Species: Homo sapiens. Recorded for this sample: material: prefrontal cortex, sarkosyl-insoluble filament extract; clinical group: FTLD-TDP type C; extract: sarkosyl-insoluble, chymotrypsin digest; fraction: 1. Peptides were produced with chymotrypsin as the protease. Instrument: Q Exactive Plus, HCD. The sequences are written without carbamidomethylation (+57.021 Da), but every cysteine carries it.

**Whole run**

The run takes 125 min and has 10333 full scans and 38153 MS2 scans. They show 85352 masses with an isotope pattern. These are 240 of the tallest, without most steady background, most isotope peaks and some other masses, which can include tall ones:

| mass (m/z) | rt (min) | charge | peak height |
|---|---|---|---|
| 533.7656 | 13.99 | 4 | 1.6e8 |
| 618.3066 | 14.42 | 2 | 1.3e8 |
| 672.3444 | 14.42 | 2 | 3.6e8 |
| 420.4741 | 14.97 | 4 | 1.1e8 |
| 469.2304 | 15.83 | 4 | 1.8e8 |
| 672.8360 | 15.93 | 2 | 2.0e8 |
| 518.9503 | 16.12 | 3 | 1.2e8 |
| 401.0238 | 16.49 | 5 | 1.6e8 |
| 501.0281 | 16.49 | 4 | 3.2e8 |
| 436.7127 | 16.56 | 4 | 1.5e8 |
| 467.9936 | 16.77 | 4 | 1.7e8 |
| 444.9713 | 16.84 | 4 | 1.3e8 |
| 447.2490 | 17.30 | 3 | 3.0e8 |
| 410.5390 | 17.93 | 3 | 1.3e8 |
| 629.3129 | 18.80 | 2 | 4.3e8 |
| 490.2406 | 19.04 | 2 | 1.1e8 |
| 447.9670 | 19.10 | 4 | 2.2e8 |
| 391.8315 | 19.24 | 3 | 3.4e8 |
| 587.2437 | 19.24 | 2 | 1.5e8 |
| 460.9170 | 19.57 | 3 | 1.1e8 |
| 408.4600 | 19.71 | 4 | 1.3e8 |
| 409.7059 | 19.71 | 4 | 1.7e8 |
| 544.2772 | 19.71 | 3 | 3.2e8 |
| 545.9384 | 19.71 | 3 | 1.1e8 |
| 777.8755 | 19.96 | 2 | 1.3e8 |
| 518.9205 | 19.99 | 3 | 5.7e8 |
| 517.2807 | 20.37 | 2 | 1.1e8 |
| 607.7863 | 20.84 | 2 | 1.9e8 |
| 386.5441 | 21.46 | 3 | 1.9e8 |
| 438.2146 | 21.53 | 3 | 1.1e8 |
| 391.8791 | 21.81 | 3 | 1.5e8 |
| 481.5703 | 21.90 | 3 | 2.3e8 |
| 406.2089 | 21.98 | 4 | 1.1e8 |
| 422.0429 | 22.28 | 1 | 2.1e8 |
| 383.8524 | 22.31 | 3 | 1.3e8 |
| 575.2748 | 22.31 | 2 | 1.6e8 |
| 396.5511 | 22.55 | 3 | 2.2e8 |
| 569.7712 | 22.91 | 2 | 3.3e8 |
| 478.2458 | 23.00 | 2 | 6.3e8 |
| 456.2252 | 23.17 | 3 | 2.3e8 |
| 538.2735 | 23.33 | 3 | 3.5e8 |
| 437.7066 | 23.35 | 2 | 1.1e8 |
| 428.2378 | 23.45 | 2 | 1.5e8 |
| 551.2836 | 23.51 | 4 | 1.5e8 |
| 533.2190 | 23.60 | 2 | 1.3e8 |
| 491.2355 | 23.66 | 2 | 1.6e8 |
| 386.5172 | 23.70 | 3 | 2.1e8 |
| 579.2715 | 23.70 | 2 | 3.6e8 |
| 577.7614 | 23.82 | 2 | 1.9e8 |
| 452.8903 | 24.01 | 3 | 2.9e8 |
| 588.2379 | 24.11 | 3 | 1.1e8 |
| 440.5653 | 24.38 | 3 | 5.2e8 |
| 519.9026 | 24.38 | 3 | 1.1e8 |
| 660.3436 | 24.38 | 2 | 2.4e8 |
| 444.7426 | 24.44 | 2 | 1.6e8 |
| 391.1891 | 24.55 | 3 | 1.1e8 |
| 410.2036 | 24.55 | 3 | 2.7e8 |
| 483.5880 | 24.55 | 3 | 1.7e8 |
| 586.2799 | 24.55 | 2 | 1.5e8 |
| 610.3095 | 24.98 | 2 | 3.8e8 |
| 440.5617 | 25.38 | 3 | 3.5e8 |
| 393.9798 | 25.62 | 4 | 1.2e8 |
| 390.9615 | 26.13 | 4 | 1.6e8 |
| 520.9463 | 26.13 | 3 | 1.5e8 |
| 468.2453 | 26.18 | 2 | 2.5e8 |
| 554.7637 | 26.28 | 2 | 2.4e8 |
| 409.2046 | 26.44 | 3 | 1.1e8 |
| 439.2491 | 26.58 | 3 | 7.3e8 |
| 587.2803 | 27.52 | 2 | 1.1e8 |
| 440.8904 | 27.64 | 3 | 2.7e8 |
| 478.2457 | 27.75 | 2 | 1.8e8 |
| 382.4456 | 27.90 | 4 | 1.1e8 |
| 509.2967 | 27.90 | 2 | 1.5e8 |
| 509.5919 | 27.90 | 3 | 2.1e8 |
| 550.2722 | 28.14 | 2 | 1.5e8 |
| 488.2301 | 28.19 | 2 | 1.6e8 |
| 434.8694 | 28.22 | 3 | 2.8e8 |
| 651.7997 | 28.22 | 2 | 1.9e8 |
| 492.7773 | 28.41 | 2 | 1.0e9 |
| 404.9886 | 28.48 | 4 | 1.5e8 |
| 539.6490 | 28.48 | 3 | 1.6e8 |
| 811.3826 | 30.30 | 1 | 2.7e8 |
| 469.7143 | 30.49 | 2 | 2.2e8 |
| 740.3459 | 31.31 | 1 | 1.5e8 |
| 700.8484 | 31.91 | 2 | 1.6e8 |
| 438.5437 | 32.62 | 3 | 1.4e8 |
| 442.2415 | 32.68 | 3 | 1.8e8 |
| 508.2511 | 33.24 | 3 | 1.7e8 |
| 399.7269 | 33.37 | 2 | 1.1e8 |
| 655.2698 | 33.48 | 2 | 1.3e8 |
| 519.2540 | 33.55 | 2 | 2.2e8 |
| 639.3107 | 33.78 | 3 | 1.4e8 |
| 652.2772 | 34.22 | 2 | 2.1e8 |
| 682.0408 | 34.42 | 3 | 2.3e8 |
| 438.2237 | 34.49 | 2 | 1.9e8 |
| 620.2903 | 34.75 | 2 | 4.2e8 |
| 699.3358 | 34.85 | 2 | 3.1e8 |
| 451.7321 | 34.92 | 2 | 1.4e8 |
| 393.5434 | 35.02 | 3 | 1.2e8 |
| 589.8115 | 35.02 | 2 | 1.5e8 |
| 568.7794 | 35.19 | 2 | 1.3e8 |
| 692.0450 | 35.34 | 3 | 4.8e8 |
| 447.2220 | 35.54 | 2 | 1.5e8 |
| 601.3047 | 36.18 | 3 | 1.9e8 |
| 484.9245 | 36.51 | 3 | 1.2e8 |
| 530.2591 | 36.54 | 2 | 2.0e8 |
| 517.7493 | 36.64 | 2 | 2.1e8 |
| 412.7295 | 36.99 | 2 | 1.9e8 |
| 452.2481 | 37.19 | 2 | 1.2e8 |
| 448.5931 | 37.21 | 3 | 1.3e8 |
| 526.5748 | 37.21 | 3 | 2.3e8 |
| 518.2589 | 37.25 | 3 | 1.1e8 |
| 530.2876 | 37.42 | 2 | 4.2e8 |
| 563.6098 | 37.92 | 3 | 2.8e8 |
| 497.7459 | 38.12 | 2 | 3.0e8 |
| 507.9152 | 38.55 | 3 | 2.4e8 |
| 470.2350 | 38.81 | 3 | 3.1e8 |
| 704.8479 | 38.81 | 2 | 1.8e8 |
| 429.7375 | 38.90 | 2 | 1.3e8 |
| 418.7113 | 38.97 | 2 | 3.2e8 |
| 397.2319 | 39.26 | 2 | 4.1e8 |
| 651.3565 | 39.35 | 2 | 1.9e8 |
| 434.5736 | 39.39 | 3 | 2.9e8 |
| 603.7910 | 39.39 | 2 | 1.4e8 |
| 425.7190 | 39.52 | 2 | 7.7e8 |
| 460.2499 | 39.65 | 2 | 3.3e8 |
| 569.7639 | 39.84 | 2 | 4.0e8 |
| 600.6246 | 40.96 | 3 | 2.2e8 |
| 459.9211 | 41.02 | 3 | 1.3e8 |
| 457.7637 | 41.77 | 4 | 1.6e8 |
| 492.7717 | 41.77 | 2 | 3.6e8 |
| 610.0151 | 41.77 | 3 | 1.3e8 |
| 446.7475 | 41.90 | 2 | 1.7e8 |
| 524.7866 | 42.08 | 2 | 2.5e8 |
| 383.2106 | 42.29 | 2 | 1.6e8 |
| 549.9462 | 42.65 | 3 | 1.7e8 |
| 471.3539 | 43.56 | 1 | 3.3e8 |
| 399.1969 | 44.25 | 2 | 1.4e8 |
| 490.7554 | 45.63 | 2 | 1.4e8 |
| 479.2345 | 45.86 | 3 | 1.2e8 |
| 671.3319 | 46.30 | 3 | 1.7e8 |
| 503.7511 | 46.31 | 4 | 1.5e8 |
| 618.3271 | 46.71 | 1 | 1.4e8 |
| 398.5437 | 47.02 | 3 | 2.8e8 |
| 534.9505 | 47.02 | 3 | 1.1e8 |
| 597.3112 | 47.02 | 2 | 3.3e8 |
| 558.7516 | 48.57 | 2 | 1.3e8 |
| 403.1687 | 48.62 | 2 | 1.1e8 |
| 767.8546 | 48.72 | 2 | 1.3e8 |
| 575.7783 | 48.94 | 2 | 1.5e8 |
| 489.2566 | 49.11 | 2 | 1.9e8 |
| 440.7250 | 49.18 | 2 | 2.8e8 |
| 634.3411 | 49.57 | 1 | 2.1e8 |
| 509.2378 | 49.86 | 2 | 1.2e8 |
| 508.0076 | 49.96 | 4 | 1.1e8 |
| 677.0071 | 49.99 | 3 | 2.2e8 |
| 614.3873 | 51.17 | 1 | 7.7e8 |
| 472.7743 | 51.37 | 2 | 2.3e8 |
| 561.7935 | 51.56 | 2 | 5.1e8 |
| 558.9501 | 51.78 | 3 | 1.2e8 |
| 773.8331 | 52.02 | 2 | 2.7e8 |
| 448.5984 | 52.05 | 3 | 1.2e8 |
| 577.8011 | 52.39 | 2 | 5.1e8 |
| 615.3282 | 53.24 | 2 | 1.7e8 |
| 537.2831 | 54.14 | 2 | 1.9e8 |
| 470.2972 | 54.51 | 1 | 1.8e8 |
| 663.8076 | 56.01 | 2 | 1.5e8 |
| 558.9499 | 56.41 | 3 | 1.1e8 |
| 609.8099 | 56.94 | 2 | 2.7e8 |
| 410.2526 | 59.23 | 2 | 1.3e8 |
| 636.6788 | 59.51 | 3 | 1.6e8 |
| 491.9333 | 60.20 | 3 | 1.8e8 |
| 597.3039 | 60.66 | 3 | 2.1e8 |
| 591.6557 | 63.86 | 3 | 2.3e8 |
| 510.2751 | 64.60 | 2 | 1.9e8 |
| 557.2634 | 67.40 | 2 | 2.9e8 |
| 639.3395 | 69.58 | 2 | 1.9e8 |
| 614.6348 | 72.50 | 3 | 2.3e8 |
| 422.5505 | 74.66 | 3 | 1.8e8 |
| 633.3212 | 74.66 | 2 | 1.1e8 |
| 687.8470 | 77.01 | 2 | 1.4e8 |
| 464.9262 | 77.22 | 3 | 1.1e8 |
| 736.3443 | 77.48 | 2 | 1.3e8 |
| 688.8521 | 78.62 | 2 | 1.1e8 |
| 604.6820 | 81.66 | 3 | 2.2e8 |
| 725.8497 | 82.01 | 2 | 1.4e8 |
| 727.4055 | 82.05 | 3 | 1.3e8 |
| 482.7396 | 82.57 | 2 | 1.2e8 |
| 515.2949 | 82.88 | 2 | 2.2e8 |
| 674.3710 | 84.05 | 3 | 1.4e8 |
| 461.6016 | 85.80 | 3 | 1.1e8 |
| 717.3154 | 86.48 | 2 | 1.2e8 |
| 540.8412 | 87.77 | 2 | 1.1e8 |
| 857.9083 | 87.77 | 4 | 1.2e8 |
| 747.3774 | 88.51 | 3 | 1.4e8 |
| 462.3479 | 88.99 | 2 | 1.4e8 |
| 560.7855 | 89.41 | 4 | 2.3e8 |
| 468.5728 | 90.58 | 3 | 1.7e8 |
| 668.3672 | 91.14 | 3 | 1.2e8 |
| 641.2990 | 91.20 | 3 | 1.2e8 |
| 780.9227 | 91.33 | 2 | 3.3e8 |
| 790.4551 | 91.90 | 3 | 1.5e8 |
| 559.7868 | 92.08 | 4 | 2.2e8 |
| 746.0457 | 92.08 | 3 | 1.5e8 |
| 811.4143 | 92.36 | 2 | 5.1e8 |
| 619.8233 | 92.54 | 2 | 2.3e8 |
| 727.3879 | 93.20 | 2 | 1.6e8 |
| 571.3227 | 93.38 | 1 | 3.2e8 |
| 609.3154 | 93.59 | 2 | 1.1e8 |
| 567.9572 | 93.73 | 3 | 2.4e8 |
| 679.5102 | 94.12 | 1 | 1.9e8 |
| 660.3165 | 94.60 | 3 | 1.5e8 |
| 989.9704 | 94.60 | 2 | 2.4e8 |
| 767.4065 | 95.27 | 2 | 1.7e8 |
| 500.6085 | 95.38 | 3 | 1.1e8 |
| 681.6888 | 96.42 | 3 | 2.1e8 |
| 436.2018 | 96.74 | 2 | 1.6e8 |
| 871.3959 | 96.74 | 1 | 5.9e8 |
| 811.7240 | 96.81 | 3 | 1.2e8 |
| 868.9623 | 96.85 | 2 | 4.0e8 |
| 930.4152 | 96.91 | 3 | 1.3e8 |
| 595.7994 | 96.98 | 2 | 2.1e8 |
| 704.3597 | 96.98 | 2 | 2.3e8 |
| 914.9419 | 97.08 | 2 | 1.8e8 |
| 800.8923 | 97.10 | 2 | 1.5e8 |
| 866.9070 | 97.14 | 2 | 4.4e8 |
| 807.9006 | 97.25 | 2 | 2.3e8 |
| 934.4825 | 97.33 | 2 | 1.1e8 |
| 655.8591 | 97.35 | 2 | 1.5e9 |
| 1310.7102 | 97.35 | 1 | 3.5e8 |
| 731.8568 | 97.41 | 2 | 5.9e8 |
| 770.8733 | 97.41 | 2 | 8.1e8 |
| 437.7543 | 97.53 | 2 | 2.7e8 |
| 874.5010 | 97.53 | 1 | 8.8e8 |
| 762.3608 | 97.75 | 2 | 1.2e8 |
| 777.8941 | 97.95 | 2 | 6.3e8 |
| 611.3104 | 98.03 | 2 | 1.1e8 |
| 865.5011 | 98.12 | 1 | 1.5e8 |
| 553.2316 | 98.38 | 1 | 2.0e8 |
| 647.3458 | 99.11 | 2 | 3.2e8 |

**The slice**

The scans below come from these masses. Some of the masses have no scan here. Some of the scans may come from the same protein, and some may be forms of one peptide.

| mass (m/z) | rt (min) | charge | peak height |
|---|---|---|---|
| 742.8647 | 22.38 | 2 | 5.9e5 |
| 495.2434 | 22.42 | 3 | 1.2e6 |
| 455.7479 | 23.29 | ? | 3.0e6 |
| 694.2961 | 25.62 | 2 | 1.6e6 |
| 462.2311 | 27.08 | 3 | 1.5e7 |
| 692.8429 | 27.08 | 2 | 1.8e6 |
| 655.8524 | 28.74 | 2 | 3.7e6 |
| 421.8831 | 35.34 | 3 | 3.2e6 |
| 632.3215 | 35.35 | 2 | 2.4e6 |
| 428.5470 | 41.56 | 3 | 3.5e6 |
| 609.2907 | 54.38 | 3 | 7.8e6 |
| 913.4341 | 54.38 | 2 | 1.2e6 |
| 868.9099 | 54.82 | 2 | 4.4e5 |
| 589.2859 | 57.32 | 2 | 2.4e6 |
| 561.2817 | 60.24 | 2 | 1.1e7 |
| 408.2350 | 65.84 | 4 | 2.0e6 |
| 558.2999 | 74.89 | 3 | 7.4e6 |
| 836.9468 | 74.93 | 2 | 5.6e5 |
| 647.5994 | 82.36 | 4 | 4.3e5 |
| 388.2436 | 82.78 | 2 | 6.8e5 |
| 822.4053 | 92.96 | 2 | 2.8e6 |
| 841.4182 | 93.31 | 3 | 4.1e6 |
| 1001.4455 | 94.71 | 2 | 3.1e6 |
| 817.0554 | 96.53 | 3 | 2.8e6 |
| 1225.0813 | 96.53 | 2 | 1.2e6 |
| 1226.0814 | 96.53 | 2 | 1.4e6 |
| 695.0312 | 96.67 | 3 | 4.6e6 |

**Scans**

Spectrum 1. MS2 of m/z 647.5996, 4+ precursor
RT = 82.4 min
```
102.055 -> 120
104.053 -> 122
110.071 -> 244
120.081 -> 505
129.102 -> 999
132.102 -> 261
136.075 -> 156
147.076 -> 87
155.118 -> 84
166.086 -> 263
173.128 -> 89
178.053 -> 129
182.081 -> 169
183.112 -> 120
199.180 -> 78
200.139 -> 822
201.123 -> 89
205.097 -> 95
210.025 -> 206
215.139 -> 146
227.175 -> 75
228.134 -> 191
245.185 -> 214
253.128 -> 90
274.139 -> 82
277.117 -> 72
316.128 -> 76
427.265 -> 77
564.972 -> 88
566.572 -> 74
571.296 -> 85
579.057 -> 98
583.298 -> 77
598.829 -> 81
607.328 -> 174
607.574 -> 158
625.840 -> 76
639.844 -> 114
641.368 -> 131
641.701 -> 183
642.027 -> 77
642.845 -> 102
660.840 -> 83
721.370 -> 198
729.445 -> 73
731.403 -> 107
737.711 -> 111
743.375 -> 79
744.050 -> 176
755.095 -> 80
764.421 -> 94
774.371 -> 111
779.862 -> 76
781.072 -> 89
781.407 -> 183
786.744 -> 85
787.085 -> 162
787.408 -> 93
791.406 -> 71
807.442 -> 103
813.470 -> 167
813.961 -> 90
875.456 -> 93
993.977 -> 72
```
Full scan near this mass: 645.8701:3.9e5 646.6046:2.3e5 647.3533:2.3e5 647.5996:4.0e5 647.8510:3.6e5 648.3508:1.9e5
Possible identities: {"NIKASFVDEHTVCGVAKGGKEILL as its M+2 isotope": "90%"}
Source protein: Thioredoxin reductase 2, mitochondrial (TXNRD2, Q9NNW7)
Matched peaks: [(200.139, "a2"), (120.081, "immonium F"), (132.102, "y1"), (110.071, "immonium H"), (245.185, "y2"), (228.134, "b2"), (781.407, "b22+++ isotope"), (744.050, "y21+++"), (787.085, "y22+++ isotope"), (102.055, "immonium E"), (642.845, "prec-NH3++++"), (875.456, "b8"), (781.072, "b22+++"), (571.296, "b10++"), (786.744, "y22+++"), (743.375, "b21+++"), (427.265, "b4"), (779.862, "b14++"), (227.175, "y2-H2O"), (729.445, "y7")]

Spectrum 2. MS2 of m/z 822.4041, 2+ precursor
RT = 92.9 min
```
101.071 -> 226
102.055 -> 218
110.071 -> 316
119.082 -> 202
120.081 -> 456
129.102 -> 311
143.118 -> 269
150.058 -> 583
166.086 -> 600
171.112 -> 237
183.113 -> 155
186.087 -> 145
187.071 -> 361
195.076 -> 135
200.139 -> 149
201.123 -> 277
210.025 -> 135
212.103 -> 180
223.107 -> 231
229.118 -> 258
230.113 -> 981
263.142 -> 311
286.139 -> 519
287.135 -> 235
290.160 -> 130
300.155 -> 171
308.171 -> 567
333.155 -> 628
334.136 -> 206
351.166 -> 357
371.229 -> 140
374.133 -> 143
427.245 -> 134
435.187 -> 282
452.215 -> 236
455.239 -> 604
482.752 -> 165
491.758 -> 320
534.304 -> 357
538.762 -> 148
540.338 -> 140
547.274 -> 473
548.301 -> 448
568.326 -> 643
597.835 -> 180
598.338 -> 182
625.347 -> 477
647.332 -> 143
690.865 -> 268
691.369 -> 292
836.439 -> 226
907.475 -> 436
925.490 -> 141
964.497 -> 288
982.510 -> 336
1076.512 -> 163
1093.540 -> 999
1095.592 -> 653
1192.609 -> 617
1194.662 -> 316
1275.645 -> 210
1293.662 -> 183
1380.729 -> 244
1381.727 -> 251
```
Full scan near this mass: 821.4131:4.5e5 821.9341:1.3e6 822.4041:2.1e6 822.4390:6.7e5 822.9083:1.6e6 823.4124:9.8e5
Possible identities: {"GLHFLGPNAGEVTQGF": "90%"}
Source protein: Thioredoxin reductase 2, mitochondrial (TXNRD2, Q9NNW7)
Matched peaks: [(1093.540, "b11"), (230.113, "int. TQ"), (568.326, "b5"), (333.155, "y3-H2O"), (1192.609, "b12"), (455.239, "b4"), (166.086, "y1"), (308.171, "b3"), (286.139, "int. GEV"), (625.347, "b6"), (547.274, "b11++"), (120.081, "immonium F"), (907.475, "b9"), (187.071, "int. GE"), (351.166, "y3"), (110.071, "immonium H"), (964.497, "b10"), (435.187, "y4-NH3"), (201.123, "int. VT"), (143.118, "a2"), (229.118, "int. EV"), (171.112, "b2"), (452.215, "y4"), (287.135, "int. TQG"), (223.107, "y2"), (101.071, "immonium Q"), (836.439, "b8"), (102.055, "immonium E"), (1275.645, "b13-H2O"), (334.136, "y3-NH3"), (1293.662, "b13"), (212.103, "int. PN"), (482.752, "b10++"), (183.113, "int. VT-H2O"), (538.762, "b11-NH3++"), (186.087, "int. NA"), (647.332, "b13++"), (427.245, "a4"), (290.160, "b3-H2O")]

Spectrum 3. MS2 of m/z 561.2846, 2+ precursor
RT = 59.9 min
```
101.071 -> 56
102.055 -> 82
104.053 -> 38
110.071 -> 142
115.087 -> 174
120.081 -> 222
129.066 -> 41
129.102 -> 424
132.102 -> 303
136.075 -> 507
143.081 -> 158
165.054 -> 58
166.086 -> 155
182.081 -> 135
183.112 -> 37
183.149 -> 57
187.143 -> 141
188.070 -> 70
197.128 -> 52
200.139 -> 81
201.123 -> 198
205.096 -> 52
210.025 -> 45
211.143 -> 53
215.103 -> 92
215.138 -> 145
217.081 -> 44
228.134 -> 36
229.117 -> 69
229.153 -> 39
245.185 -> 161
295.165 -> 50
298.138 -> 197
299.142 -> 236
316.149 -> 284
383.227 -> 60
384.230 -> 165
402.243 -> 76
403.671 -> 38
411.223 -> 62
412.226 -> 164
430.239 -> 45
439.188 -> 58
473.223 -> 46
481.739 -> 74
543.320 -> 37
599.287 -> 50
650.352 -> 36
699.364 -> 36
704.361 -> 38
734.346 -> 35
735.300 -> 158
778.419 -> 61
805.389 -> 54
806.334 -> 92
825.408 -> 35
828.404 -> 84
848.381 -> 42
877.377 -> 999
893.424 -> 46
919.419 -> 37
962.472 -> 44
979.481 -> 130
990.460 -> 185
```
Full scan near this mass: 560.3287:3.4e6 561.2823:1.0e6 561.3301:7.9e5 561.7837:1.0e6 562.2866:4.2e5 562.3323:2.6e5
Possible identities: {"AAGQRDYDLL": "75%"}
Source protein: Thioredoxin reductase 2, mitochondrial (TXNRD2, Q9NNW7), if the peptide is right
Matched peaks: [(877.377, "b8"), (136.075, "immonium Y"), (132.102, "y1"), (990.460, "b9"), (115.087, "a2"), (245.185, "y2"), (143.081, "b2"), (979.481, "y8"), (439.188, "b8++"), (101.071, "immonium Q"), (599.287, "b6"), (962.472, "a9")]

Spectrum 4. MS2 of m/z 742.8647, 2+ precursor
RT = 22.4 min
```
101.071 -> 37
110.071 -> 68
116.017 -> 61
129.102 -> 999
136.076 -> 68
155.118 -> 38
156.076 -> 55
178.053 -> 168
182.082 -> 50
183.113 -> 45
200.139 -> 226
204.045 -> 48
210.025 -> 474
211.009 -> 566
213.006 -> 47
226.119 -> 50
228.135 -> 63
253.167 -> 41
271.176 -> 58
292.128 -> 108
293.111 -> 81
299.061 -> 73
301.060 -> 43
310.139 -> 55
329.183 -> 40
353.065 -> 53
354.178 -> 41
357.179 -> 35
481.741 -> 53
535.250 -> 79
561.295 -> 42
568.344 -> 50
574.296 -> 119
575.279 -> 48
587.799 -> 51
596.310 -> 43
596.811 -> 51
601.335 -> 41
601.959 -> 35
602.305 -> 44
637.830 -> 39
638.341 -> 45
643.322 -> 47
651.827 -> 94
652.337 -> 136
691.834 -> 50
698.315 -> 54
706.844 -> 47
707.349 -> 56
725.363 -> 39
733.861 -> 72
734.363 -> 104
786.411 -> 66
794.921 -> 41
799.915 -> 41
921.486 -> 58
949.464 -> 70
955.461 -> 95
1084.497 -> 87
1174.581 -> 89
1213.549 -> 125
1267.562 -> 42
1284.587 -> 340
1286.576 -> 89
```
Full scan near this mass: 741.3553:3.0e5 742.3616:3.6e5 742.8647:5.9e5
Possible identities: {"AKAEETRYPQQY as its M+1 isotope": "99%"}
Source protein: Putative RNA-binding protein 15B (RBM15B, Q8NDT2)
Matched peaks: [(1284.587, "y10"), (200.139, "b2"), (1213.549, "y9"), (292.128, "y2-H2O"), (955.461, "y7"), (651.827, "b11++"), (1174.581, "b10"), (1084.497, "y8"), (293.111, "y2-NH3"), (535.250, "y4"), (949.464, "b8"), (136.076, "immonium Y"), (786.411, "b7"), (271.176, "b3"), (707.349, "y11++ isotope"), (310.139, "y2"), (698.315, "y5"), (587.799, "b10++"), (182.082, "y1"), (706.844, "y11++"), (183.113, "b2-NH3"), (1267.562, "y10-NH3"), (253.167, "b3-H2O"), (354.178, "int. PQQ"), (329.183, "int. KAE"), (101.071, "immonium Q")]

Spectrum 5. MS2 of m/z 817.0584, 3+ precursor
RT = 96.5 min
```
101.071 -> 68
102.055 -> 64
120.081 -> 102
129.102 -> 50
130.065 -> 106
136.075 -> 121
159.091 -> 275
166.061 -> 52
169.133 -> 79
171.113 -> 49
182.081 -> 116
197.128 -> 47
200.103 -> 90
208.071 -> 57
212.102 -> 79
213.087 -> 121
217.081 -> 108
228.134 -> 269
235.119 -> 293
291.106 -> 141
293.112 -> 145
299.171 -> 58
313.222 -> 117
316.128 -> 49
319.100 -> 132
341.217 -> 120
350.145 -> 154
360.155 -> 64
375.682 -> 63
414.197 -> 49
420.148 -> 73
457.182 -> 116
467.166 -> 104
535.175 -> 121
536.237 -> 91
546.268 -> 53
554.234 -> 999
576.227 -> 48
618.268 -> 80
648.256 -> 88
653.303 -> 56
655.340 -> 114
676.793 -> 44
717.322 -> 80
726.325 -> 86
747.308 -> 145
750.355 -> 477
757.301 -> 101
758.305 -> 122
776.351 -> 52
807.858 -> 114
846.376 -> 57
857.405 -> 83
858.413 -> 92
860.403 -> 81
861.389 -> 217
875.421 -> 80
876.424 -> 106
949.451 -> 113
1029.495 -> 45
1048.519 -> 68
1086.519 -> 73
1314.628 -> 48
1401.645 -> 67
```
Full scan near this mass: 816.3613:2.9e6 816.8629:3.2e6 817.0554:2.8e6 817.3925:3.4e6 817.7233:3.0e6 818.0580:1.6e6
Possible identities: {"GGLIQDAPNYGWEVAQPVPHDW": "99%"}
Source protein: Thioredoxin reductase 2, mitochondrial (TXNRD2, Q9NNW7)
Matched peaks: [(554.234, "y4"), (750.355, "y6"), (235.119, "int. PH"), (159.091, "immonium W"), (228.134, "b3"), (861.389, "y7-NH3"), (350.145, "int. PHD"), (747.308, "int. PNYGWE"), (136.075, "immonium Y"), (341.217, "b4"), (313.222, "a4"), (457.182, "y3"), (655.340, "b7"), (949.451, "y8"), (200.103, "int. AQ"), (860.403, "y7-H2O"), (618.268, "int. PNYGW"), (169.133, "int. PV-CO"), (212.102, "int. PN"), (1086.519, "b11"), (101.071, "immonium Q"), (1048.519, "y9"), (1401.645, "b13"), (102.055, "immonium E"), (375.682, "y6++"), (299.171, "int. VAQ"), (653.303, "y5"), (546.268, "int. PVPHD"), (171.113, "int. GL"), (316.128, "int. WE"), (197.128, "int. PV"), (1029.495, "b10")]

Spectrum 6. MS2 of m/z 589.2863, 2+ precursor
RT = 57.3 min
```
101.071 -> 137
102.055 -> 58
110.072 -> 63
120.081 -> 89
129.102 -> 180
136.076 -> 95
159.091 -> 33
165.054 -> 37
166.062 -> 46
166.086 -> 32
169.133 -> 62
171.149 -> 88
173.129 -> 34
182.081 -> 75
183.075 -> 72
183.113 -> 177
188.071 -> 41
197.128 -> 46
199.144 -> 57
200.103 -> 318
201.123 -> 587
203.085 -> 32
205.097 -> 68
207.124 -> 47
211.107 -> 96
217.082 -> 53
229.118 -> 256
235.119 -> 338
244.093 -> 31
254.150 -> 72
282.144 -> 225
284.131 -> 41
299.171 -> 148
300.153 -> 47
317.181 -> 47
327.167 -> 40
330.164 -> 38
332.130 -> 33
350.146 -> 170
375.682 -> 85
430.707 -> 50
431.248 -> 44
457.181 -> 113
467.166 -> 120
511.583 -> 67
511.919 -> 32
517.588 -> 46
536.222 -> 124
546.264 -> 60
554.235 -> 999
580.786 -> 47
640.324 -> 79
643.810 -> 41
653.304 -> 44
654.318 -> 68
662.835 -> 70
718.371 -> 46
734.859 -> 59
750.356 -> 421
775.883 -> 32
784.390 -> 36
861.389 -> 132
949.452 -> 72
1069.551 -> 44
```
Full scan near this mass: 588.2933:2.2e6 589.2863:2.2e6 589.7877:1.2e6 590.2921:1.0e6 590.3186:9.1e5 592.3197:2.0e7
Compared with scan 5, the neutral mass is about 1271.60 Da lighter. Recurring here: that scan's y3, y4, y5, y6, y6++ and y8.
Possible identities: {"EVAQPVPHDW": "99%"}
Source protein: Thioredoxin reductase 2, mitochondrial (TXNRD2, Q9NNW7)
Matched peaks: [(554.235, "y4"), (201.123, "a2"), (750.356, "y6"), (235.119, "int. PH"), (200.103, "int. AQ"), (229.118, "b2"), (282.144, "b3-H2O"), (350.146, "int. PHD"), (299.171, "int. VAQ"), (101.071, "immonium Q"), (861.389, "y7-NH3"), (536.222, "y4-H2O"), (457.181, "y3"), (211.107, "b2-H2O"), (375.682, "y6++"), (949.452, "y8"), (205.097, "y1"), (110.072, "immonium H"), (169.133, "int. PV-CO"), (546.264, "int. PVPHD"), (102.055, "a1"), (430.707, "y7-H2O++"), (207.124, "int. PH-CO"), (300.153, "b3"), (197.128, "int. PV"), (653.304, "y5"), (159.091, "immonium W")]

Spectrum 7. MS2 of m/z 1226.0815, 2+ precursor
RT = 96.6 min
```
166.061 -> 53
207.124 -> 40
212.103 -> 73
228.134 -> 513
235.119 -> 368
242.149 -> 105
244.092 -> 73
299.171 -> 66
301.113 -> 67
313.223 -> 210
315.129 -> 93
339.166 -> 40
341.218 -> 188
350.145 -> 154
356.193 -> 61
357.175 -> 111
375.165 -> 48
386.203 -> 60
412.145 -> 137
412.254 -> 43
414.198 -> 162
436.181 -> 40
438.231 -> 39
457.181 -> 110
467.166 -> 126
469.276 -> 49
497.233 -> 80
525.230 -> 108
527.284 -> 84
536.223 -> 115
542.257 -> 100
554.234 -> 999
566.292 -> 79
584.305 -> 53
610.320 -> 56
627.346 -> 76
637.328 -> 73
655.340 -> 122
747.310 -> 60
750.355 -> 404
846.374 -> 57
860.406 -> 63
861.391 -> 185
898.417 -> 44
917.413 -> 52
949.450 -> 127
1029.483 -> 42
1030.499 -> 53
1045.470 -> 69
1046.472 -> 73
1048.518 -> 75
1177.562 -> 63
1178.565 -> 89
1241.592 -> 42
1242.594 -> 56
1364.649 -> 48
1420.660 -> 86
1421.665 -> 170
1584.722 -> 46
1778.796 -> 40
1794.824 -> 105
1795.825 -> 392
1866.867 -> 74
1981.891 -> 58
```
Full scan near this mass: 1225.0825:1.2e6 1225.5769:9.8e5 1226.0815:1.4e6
Possible identities: {"GGLIQDAPN[Deamidated]YGWEVAQPVPHDW as its M+1 isotope": "55%", "GGLIQDAPNYGWEVAQPVPHDW as its M+2 isotope": "35%"}
Source protein: Thioredoxin reductase 2, mitochondrial (TXNRD2, Q9NNW7)
Matched peaks, taking the likeliest candidate: [(554.234, "y4"), (228.134, "b3"), (750.355, "y6"), (235.119, "int. PH"), (313.223, "a4"), (341.218, "b4"), (861.391, "y7-NH3"), (1421.665, "y12 isotope"), (350.145, "int. PHD"), (949.450, "y8"), (655.340, "b7"), (536.223, "y4-H2O"), (357.175, "int. IQD"), (457.181, "y3"), (242.149, "int. IQ"), (315.129, "int. QDA"), (1178.565, "y10 isotope"), (1420.660, "y12"), (566.292, "b6-H2O"), (627.346, "a7"), (1048.518, "y9"), (244.092, "int. QD"), (637.328, "b7-H2O"), (299.171, "int. VAQ"), (860.406, "y7-H2O"), (1177.562, "y10"), (584.305, "b6"), (469.276, "b5"), (412.254, "int. GLIQ"), (207.124, "int. PH-CO")]

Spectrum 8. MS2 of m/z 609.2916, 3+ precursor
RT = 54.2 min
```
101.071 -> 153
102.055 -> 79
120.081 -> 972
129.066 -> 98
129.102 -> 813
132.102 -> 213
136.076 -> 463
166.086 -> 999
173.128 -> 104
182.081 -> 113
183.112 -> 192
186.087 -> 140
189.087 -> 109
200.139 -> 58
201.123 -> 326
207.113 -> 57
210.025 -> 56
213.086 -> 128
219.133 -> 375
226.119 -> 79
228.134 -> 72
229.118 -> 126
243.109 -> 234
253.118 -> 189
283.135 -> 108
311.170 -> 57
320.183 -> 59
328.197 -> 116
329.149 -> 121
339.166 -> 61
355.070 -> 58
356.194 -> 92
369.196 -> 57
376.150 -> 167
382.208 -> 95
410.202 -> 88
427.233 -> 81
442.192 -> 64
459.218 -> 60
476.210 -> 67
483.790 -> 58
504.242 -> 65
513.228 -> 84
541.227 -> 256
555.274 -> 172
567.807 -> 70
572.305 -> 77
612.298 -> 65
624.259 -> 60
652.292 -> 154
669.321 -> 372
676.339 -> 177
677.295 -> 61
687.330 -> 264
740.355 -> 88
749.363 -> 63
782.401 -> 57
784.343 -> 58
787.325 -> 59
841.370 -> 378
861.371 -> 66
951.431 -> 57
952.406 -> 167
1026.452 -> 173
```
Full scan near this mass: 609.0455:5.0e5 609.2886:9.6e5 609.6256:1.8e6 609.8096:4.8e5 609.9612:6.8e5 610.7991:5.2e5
Possible identities: {"EVKSENLGQGDKPDYF": "99%"}
Source protein: Replication protein A 70 kDa DNA-binding subunit (RPA1, P27694)
Matched peaks: [(166.086, "y1"), (120.081, "immonium F"), (136.076, "immonium Y"), (841.370, "y7"), (669.321, "y5"), (201.123, "a2"), (687.330, "b6"), (541.227, "y4"), (243.109, "int. GQG"), (1026.452, "y9"), (555.274, "b5-H2O"), (376.150, "int. PDY"), (952.406, "y8-NH3"), (652.292, "y5-NH3"), (101.071, "immonium Q"), (186.087, "int. GQ"), (213.086, "int. PD"), (229.118, "b2"), (329.149, "y2"), (356.194, "int. LGQG"), (740.355, "b14-H2O++"), (102.055, "a1"), (228.134, "int. NL"), (476.210, "y8-H2O++"), (504.242, "int. KPDY"), (749.363, "b14++"), (459.218, "int. KSEN"), (784.343, "y6"), (200.139, "int. NL-CO"), (782.401, "b7-H2O")]

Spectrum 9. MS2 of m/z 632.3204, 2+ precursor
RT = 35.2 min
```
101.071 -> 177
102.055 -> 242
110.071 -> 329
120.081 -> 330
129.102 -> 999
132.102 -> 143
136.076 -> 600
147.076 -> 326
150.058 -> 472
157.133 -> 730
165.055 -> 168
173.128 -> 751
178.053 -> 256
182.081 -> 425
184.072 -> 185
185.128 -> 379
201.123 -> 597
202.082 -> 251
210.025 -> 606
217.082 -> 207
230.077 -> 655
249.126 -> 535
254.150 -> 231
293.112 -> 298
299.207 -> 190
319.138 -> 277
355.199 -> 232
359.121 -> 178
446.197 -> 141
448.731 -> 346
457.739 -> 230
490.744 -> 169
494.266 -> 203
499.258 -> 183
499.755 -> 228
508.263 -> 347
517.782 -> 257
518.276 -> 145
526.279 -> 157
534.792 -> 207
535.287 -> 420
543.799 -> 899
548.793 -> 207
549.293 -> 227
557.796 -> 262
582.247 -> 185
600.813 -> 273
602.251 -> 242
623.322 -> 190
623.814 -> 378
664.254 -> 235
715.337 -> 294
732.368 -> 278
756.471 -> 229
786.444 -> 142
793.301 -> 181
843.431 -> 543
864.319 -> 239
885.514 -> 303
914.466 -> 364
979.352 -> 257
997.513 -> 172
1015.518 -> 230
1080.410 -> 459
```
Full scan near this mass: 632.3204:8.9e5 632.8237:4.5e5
Possible identities: {"NDESRIKATVM": "99%"}
Source protein: Replication protein A 70 kDa DNA-binding subunit (RPA1, P27694)
Matched peaks: [(230.077, "b2"), (843.431, "b7"), (249.126, "y2"), (150.058, "y1"), (623.814, "prec-NH3++"), (914.466, "b8"), (508.263, "b9++"), (448.731, "b8-H2O++"), (293.112, "b5-NH3++"), (715.337, "b6"), (557.796, "b10++"), (517.782, "y9++"), (202.082, "a2"), (102.055, "immonium E"), (602.251, "b5"), (457.739, "b8++"), (1015.518, "b9"), (499.755, "b9-NH3++"), (549.293, "b10-H2O++ isotope"), (548.793, "b10-H2O++"), (623.322, "prec-H2O++"), (499.258, "b9-H2O++"), (359.121, "b3"), (997.513, "b9-H2O")]

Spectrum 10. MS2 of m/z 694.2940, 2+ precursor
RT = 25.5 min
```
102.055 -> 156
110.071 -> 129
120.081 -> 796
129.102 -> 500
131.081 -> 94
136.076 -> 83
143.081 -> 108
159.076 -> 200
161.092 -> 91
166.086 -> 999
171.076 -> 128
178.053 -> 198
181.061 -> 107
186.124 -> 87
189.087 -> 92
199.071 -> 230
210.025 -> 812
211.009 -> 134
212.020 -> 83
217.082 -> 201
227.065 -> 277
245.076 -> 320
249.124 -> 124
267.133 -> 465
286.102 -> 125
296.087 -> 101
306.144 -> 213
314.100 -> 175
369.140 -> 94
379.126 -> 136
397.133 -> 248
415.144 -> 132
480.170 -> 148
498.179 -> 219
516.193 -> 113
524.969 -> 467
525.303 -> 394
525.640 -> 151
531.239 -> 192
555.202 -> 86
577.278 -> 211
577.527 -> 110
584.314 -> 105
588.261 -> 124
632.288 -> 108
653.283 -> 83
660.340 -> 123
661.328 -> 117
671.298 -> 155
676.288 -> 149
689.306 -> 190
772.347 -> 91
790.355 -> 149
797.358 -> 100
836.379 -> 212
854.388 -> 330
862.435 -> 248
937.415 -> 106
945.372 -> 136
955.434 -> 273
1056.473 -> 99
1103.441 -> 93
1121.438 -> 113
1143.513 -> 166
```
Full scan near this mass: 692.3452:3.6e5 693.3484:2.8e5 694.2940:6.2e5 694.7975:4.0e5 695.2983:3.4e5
Possible identities: {"EDSTTGKEDTGTF": "99%"}
Source protein: Thioredoxin reductase 2, mitochondrial (TXNRD2, Q9NNW7)
Matched peaks: [(166.086, "y1"), (120.081, "immonium F"), (267.133, "y2"), (854.388, "y8"), (245.076, "b2"), (227.065, "b2-H2O"), (955.434, "y9"), (306.144, "y3-H2O"), (836.379, "y8-H2O"), (217.082, "a2"), (159.076, "int. TG"), (314.100, "b3-H2O"), (1143.513, "y11"), (102.055, "a1"), (945.372, "b9-H2O"), (415.144, "b4-H2O"), (171.076, "int. ST-H2O"), (249.124, "y2-H2O"), (516.193, "b5-H2O"), (937.415, "y9-H2O"), (797.358, "y7"), (1056.473, "y10"), (131.081, "int. TG-CO"), (1103.441, "b11-H2O"), (189.087, "int. ST"), (161.092, "int. ST-CO"), (186.124, "int. GK")]

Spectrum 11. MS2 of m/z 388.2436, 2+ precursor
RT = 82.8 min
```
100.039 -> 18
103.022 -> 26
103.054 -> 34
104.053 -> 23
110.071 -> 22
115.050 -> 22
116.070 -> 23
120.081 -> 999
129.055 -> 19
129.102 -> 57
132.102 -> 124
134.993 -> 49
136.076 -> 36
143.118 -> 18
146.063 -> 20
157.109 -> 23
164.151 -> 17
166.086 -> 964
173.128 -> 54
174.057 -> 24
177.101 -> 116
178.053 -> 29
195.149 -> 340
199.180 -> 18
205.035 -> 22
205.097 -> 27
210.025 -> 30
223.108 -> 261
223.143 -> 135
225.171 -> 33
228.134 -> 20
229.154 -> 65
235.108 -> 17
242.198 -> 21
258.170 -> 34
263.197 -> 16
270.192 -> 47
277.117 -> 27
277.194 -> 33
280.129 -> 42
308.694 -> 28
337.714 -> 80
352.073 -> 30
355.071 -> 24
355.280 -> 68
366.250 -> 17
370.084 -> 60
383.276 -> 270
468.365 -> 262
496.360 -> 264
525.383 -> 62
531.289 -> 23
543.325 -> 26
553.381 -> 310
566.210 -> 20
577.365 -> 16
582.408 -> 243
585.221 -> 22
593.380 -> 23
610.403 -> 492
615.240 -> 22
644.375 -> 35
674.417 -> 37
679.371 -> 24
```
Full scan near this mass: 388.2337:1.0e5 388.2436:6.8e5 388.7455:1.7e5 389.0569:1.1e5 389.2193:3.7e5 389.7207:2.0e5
Possible identities: {"RILIGGF": "85%"}
Matched peaks: [(120.081, "immonium F"), (166.086, "y1"), (610.403, "b6"), (553.381, "b5"), (383.276, "b3"), (496.360, "b4"), (468.365, "a4"), (223.108, "y2"), (582.408, "a6"), (355.280, "a3"), (525.383, "a5"), (270.192, "b2"), (280.129, "y3"), (277.194, "b5++"), (205.097, "y2-H2O"), (593.380, "b6-NH3"), (115.050, "int. GG"), (242.198, "a2"), (228.134, "int. IGG"), (366.250, "b3-NH3")]

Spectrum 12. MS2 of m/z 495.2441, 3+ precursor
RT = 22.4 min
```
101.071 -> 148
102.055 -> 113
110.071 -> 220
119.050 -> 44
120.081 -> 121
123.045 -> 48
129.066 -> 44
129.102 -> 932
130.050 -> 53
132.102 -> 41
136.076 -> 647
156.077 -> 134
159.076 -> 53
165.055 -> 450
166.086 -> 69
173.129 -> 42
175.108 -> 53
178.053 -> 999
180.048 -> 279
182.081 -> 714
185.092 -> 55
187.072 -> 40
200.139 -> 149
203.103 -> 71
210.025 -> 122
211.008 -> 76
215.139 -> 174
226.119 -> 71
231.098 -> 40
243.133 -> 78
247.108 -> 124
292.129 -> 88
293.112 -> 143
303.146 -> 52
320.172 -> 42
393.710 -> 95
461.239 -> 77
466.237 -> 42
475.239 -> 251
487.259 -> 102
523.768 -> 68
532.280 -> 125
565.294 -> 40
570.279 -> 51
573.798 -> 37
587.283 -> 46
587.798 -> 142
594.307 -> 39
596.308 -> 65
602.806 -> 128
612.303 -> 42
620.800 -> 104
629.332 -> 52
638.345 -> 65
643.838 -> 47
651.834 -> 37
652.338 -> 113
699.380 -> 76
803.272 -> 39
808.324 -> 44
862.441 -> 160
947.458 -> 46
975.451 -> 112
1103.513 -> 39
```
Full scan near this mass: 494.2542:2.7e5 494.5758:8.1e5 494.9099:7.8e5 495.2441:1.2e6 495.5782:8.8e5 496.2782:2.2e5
Possible identities: {"AKAEETRYPQQY": "98%"}
Source protein: Putative RNA-binding protein 15B (RBM15B, Q8NDT2)
Matched peaks: [(182.081, "y1"), (136.076, "immonium Y"), (475.239, "b8++"), (200.139, "b2"), (101.071, "immonium Q"), (293.112, "y2-NH3"), (587.798, "b10++"), (102.055, "immonium E"), (393.710, "b7++"), (292.129, "y2-H2O"), (523.768, "b9++"), (466.237, "b8-H2O++"), (612.303, "b6-H2O"), (651.834, "b11++")]

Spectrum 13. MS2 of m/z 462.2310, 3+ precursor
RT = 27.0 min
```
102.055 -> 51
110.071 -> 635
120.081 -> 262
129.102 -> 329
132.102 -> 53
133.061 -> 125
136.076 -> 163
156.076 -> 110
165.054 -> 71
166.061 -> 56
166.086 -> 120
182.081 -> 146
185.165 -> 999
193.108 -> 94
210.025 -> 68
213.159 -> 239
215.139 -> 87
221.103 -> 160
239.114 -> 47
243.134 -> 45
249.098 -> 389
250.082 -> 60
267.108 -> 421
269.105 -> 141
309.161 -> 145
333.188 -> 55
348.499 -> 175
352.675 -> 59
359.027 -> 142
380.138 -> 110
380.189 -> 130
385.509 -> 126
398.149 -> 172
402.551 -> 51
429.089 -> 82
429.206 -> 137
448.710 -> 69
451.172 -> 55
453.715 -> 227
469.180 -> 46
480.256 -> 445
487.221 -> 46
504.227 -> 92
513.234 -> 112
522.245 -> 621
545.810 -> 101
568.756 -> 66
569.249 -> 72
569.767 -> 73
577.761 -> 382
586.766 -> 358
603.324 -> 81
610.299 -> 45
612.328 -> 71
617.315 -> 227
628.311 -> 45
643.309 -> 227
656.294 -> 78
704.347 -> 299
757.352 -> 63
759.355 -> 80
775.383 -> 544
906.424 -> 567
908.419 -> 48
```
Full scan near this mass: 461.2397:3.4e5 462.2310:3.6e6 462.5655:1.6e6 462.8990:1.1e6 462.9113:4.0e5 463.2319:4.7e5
Possible identities: {"VIEHMASHGTRF": "99%"}
Source protein: Thioredoxin reductase 2, mitochondrial (TXNRD2, Q9NNW7)
Matched peaks: [(185.165, "a2"), (110.071, "immonium H"), (522.245, "y9++"), (906.424, "y8"), (775.383, "y7"), (480.256, "y4"), (267.108, "int. EH"), (249.098, "int. EH-H2O"), (577.761, "y10-H2O++"), (586.766, "y10++"), (704.347, "y6"), (120.081, "immonium F"), (213.159, "b2"), (453.715, "y8++"), (617.315, "y5"), (643.309, "y11++"), (348.499, "y9+++"), (398.149, "int. EHM"), (309.161, "y5++"), (269.105, "int. HM"), (429.206, "y11+++"), (380.189, "int. IEH"), (166.086, "y1"), (513.234, "y9-H2O++"), (380.138, "int. EHM-H2O"), (215.139, "int. IE-CO"), (352.675, "y6++"), (102.055, "immonium E"), (239.114, "int. EH-CO"), (610.299, "b5"), (243.134, "int. IE")]

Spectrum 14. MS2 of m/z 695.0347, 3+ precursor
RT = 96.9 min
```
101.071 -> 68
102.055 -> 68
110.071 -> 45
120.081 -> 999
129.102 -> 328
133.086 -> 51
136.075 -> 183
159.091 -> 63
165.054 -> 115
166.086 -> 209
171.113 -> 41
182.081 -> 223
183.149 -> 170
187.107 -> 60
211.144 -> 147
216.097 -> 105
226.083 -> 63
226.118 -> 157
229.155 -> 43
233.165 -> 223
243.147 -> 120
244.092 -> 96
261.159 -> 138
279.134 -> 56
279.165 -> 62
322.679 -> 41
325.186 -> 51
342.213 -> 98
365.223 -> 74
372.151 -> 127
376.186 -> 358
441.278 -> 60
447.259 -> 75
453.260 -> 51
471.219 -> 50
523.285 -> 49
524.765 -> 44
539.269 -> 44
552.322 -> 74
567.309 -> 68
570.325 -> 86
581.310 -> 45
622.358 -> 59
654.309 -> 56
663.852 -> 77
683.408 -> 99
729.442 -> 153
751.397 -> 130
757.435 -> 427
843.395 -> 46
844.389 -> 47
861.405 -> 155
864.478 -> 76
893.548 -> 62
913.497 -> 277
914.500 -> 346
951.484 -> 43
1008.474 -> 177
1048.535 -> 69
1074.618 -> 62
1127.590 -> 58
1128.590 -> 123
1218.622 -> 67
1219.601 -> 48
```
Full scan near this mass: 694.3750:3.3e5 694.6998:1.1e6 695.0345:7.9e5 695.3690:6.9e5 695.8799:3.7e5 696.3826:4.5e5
Possible identities: {"NEQVDKFFPLIEVNKVY as its M+1 isotope": "99%"}
Source protein: Replication protein A 70 kDa DNA-binding subunit (RPA1, P27694)
Matched peaks: [(120.081, "immonium F"), (182.081, "y1"), (136.075, "immonium Y"), (1008.474, "b8"), (861.405, "b7"), (751.397, "y6"), (372.151, "b3"), (216.097, "a2"), (342.213, "int. VNK"), (244.092, "b2"), (864.478, "y7"), (102.055, "immonium E"), (101.071, "immonium Q"), (1218.622, "b10"), (226.083, "b2-H2O"), (1074.618, "y9"), (441.278, "int. VNKV"), (622.358, "y5"), (471.219, "b4"), (523.285, "y4"), (844.389, "b7-NH3"), (843.395, "b7-H2O")]

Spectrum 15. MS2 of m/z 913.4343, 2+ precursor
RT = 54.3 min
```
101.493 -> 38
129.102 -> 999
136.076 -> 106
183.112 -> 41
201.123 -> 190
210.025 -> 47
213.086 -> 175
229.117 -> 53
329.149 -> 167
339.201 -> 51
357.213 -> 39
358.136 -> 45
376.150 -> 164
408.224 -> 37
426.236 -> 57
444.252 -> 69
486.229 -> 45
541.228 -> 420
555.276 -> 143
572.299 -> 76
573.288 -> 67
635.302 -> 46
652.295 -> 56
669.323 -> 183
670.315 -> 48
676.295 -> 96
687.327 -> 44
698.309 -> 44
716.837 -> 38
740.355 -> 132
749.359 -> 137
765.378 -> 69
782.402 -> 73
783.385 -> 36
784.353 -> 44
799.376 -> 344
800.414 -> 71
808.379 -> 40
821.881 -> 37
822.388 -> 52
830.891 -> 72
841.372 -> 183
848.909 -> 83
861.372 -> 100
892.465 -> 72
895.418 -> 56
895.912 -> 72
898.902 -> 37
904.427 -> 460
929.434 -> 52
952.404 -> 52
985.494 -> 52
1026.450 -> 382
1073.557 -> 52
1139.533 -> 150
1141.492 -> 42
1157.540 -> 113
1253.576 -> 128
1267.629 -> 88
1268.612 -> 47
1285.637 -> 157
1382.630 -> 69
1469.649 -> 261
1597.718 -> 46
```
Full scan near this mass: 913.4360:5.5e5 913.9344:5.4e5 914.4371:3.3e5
The same neutral mass as scan 8, in a different charge state and at about the same time. The peaks in common include scan 8's b6, b14++, y2, y4, y5, y6, y7 and y9.
Possible identities: {"EVKSENLGQGDKPDYF": "99%"}
Source protein: Replication protein A 70 kDa DNA-binding subunit (RPA1, P27694)
Matched peaks: [(904.427, "prec-H2O++"), (541.228, "y4"), (1026.450, "y9"), (799.376, "y14++"), (1469.649, "y13"), (201.123, "a2"), (669.323, "y5"), (841.372, "y7"), (213.086, "int. PD"), (329.149, "y2"), (376.150, "int. PDY"), (1285.637, "b12"), (1139.533, "y10"), (555.276, "b5-H2O"), (749.359, "b14++"), (740.355, "b14-H2O++"), (1253.576, "y11"), (1157.540, "b11"), (136.076, "immonium Y"), (1267.629, "b12-H2O"), (848.909, "y15++"), (782.402, "b7-H2O"), (830.891, "b15++"), (800.414, "b7"), (1382.630, "y12"), (573.288, "b5"), (426.236, "b4-H2O"), (652.295, "y5-NH3"), (229.117, "b2"), (985.494, "b9"), (822.388, "b15-H2O++ isotope"), (952.404, "y8-NH3"), (339.201, "b3-H2O"), (1268.612, "b12-NH3"), (358.136, "int. GQGD"), (687.327, "b6"), (784.353, "y6"), (357.213, "b3"), (821.881, "b15-H2O++"), (783.385, "b7-NH3")]

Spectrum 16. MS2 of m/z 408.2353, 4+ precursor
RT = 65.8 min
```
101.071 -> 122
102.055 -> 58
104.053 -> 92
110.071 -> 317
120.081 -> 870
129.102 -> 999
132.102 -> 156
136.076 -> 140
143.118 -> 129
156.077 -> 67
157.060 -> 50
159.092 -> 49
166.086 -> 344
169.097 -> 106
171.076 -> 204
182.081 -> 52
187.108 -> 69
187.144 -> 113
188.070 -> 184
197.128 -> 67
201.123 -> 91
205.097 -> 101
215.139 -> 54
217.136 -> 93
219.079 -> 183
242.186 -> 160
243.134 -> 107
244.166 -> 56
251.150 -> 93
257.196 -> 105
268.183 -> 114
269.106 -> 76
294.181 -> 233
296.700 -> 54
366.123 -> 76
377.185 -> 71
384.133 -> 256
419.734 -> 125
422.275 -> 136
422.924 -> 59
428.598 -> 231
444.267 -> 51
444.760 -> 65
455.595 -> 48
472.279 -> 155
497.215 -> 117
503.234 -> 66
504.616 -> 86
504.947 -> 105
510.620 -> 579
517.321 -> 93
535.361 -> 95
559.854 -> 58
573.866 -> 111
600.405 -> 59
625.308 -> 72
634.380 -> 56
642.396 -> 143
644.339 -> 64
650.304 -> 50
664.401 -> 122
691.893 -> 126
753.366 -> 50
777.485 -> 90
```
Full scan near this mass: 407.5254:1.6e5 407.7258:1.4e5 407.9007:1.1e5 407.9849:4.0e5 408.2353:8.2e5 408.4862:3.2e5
Possible identities: no confident match

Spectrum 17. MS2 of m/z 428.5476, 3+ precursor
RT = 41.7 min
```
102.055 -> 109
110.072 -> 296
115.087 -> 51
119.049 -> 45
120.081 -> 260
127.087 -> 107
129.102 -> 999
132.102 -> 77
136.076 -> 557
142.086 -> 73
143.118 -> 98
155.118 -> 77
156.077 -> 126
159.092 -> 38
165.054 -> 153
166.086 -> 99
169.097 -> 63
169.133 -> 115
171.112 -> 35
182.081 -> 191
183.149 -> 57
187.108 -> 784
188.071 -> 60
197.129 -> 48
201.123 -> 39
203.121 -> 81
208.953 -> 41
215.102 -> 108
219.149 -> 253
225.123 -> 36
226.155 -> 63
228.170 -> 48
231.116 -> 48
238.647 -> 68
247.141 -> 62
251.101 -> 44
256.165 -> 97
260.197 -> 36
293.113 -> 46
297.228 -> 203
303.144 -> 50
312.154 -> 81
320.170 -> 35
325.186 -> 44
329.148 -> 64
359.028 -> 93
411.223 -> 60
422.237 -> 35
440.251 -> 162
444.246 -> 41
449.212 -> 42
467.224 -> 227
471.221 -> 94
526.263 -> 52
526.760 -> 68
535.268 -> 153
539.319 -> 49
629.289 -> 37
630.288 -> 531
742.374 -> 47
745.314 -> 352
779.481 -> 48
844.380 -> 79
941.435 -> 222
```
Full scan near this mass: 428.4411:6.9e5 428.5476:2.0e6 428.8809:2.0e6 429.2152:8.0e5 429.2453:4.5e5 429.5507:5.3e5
Possible identities: {"DVKPVDYREY": "99%"}
Source protein: Replication protein A 70 kDa DNA-binding subunit (RPA1, P27694)
Matched peaks: [(187.108, "a2"), (136.076, "immonium Y"), (630.288, "y4"), (745.314, "y5"), (467.224, "y3"), (941.435, "y7"), (182.081, "y1"), (440.251, "b4"), (535.268, "y8++"), (169.133, "int. PV-CO"), (102.055, "immonium E"), (215.102, "b2"), (471.221, "y7++"), (312.154, "int. PVD"), (844.380, "y6"), (526.760, "y8-NH3++"), (226.155, "int. KP"), (526.263, "y8-H2O++"), (539.319, "b5"), (197.129, "int. PV"), (228.170, "int. VK"), (293.113, "y2-H2O"), (325.186, "b3-H2O"), (449.212, "y3-H2O"), (422.237, "b4-H2O"), (320.170, "int. YR")]

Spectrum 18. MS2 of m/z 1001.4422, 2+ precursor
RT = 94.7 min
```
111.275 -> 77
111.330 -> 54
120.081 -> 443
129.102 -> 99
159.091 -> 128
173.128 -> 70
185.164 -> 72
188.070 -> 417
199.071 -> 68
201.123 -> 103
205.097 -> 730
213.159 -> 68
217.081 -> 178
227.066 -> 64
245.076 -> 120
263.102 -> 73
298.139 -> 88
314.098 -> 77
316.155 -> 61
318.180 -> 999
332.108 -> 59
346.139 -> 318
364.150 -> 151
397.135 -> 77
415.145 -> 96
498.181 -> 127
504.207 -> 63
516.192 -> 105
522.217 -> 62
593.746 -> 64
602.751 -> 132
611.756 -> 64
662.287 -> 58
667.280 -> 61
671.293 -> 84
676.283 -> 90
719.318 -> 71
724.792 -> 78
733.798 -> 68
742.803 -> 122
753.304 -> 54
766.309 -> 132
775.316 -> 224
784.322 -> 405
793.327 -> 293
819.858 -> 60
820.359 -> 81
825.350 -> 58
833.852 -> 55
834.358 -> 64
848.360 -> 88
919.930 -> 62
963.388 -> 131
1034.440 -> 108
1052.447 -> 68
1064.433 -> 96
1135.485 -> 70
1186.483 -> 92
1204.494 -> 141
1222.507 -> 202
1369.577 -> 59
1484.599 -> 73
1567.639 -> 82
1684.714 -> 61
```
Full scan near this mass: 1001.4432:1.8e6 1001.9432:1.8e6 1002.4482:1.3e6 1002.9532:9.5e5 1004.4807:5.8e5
Possible identities: {"EDSTTGKEDTGTFDTVLW": "90%"}
Source protein: Thioredoxin reductase 2, mitochondrial (TXNRD2, Q9NNW7)
Matched peaks: [(318.180, "y2"), (205.097, "y1"), (120.081, "immonium F"), (784.322, "b15-H2O++"), (346.139, "int. TFD-H2O"), (793.327, "b15++"), (1222.507, "b12"), (217.081, "a2"), (364.150, "int. TFD"), (1204.494, "b12-H2O"), (602.751, "b12-H2O++"), (963.388, "b9"), (159.091, "immonium W"), (742.803, "b14++"), (245.076, "b2"), (516.192, "b5-H2O"), (201.123, "int. TV"), (415.145, "b4-H2O"), (1064.433, "b10"), (676.283, "b13-H2O++"), (848.360, "b8"), (1567.639, "b15-H2O"), (314.098, "b3-H2O"), (263.102, "int. FD"), (1484.599, "b14"), (185.164, "int. VL-CO"), (719.318, "b7"), (173.128, "int. TV-CO"), (213.159, "int. VL"), (733.798, "b14-H2O++"), (227.066, "b2-H2O"), (611.756, "b12++"), (834.358, "b16-H2O++ isotope"), (1684.714, "b16"), (1369.577, "b13"), (332.108, "b3"), (833.852, "b16-H2O++")]

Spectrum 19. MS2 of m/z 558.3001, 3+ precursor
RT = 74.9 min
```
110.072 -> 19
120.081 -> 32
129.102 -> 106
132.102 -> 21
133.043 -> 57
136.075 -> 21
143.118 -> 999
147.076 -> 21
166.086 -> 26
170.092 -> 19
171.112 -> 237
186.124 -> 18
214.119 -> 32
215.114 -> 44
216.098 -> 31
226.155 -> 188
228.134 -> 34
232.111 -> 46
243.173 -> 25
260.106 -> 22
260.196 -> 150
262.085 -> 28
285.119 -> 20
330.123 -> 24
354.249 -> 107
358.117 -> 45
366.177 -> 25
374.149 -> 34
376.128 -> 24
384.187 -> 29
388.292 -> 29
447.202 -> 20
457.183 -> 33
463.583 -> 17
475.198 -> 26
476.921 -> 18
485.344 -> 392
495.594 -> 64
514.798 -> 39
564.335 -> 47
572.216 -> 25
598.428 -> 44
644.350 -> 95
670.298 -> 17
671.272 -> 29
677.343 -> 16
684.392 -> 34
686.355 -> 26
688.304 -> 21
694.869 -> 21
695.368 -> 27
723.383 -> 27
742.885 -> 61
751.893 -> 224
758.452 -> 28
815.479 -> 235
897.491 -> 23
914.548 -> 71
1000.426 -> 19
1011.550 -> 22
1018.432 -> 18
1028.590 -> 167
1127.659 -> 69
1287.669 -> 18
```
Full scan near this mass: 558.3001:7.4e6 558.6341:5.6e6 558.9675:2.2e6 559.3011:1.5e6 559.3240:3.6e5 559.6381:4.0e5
Possible identities: {"GLGGTCVNVGCIPKKL": "99%"}
Source protein: Thioredoxin reductase 2, mitochondrial (TXNRD2, Q9NNW7) (or a close relative)
Matched peaks: [(143.118, "a2"), (485.344, "y4"), (171.112, "b2"), (815.479, "y7"), (751.893, "y14++"), (226.155, "int. PK"), (1028.590, "y9"), (260.196, "y2"), (354.249, "int. PKK"), (644.350, "y11++"), (914.548, "y8"), (1127.659, "y10"), (742.885, "y14-H2O++"), (133.043, "immonium C(cam)"), (564.335, "y10++"), (232.111, "int. CV-CO"), (598.428, "y5"), (514.798, "y9++"), (374.149, "int. CVN"), (228.134, "b3"), (214.119, "int. VN"), (216.098, "int. GGT"), (388.292, "y3"), (758.452, "y6"), (262.085, "int. TC"), (695.368, "y12++ isotope"), (723.383, "y13++"), (686.355, "y12-NH3++"), (475.198, "int. TCVN"), (243.173, "y4++"), (376.128, "int. GGTC"), (260.106, "int. CV"), (694.869, "y12++"), (132.102, "y1"), (186.124, "int. VN-CO")]

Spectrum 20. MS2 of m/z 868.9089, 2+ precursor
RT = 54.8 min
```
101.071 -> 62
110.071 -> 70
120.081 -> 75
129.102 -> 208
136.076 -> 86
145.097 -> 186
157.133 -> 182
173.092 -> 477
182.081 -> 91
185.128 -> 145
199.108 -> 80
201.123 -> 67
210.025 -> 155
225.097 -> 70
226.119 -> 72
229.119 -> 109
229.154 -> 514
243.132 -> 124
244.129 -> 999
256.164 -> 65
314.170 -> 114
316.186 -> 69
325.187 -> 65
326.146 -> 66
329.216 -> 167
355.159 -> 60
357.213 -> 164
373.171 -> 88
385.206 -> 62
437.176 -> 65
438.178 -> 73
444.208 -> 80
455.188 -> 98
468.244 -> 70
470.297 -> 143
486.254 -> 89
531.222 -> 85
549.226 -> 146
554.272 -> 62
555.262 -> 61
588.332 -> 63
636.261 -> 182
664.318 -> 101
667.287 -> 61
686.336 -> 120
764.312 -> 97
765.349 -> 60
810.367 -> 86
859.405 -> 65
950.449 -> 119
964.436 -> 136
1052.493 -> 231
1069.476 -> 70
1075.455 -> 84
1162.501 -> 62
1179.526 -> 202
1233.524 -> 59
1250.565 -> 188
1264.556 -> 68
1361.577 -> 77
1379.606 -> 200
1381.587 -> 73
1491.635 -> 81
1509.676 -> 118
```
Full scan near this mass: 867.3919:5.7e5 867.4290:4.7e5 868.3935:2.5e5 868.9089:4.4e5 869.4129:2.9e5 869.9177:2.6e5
Possible identities: {"TAAIEASQSLQSHTEY as its M+1 isotope": "99%"}
Source protein: PX domain-containing protein kinase-like protein (PXK, Q7Z7A4)
Matched peaks: [(244.129, "b3"), (173.092, "b2"), (1179.526, "y10"), (1379.606, "y12"), (1250.565, "y11"), (145.097, "a2"), (157.133, "int. AI-CO"), (636.261, "y5"), (329.216, "a4"), (357.213, "b4"), (549.226, "y4"), (185.128, "int. AI"), (964.436, "y8"), (243.132, "int. IE"), (314.170, "int. AIE"), (455.188, "int. SHTE"), (182.081, "y1"), (486.254, "b5"), (136.076, "immonium Y"), (531.222, "y4-H2O"), (226.119, "b3-H2O"), (468.244, "b5-H2O"), (110.071, "immonium H"), (225.097, "int. SH"), (201.123, "int. SL"), (326.146, "int. SHT"), (256.164, "int. AAI"), (101.071, "immonium Q"), (1162.501, "y10-NH3"), (385.206, "int. AAIE")]

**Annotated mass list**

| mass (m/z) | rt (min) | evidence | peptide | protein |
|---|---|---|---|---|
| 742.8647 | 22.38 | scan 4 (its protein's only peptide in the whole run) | AKAEETRYPQQY as its M+1 isotope | RBM15B (rests on one peptide) |
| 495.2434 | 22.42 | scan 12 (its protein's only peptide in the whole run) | AKAEETRYPQQY | RBM15B (rests on one peptide) |
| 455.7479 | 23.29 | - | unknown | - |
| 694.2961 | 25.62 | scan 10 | EDSTTGKEDTGTF | TXNRD2 |
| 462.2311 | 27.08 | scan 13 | VIEHMASHGTRF | TXNRD2 |
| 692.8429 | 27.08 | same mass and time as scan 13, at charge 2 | VIEHMASHGTRF | TXNRD2 |
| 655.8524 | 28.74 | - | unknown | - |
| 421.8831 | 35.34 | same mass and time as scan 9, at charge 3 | NDESRIKATVM | RPA1 |
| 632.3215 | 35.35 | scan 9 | NDESRIKATVM | RPA1 |
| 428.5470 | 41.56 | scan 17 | DVKPVDYREY | RPA1 |
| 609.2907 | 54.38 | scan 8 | EVKSENLGQGDKPDYF | RPA1 |
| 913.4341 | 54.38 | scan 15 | EVKSENLGQGDKPDYF | RPA1 |
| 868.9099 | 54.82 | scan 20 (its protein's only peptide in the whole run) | TAAIEASQSLQSHTEY as its M+1 isotope | PXK (rests on one peptide) |
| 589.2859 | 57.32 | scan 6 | EVAQPVPHDW | TXNRD2 |
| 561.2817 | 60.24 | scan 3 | AAGQRDYDLL (uncertain) | TXNRD2, if the peptide is right |
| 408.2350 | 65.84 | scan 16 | unknown | - |
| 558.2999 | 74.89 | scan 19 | GLGGTCVNVGCIPKKL | TXNRD2 (or a close relative) |
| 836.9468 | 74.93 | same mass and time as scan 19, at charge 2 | GLGGTCVNVGCIPKKL | TXNRD2 (or a close relative) |
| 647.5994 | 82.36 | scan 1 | NIKASFVDEHTVCGVAKGGKEILL as its M+2 isotope | TXNRD2 |
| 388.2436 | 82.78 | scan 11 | RILIGGF | - |
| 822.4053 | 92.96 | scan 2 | GLHFLGPNAGEVTQGF | TXNRD2 |
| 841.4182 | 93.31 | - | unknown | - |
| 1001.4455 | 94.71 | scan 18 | EDSTTGKEDTGTFDTVLW | TXNRD2 |
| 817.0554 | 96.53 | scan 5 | GGLIQDAPNYGWEVAQPVPHDW | TXNRD2 |
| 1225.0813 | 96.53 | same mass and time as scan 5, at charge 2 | GGLIQDAPNYGWEVAQPVPHDW | TXNRD2 |
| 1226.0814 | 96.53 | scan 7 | GGLIQDAPN[Deamidated]YGWEVAQPVPHDW as its M+1 isotope (uncertain) | TXNRD2 |
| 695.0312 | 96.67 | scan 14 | NEQVDKFFPLIEVNKVY as its M+1 isotope | RPA1 |

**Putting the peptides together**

- Scans 1, 2, 5, 6, 7, 10, 13, 18 and 19: 8 peptides of Thioredoxin reductase 2, mitochondrial (TXNRD2, Q9NNW7). These scans cover residues 81-96, 104-125, 156-179, 264-275, 297-314 and 462-477 of its 524 residues. 1 of the peptides could also come from a close relative. Scan 3 may belong here too.
- Scans 8, 9, 14, 15 and 17: 4 peptides of Replication protein A 70 kDa DNA-binding subunit (RPA1, P27694). These scans cover residues 239-255, 447-462 and 582-602 of its 616 residues.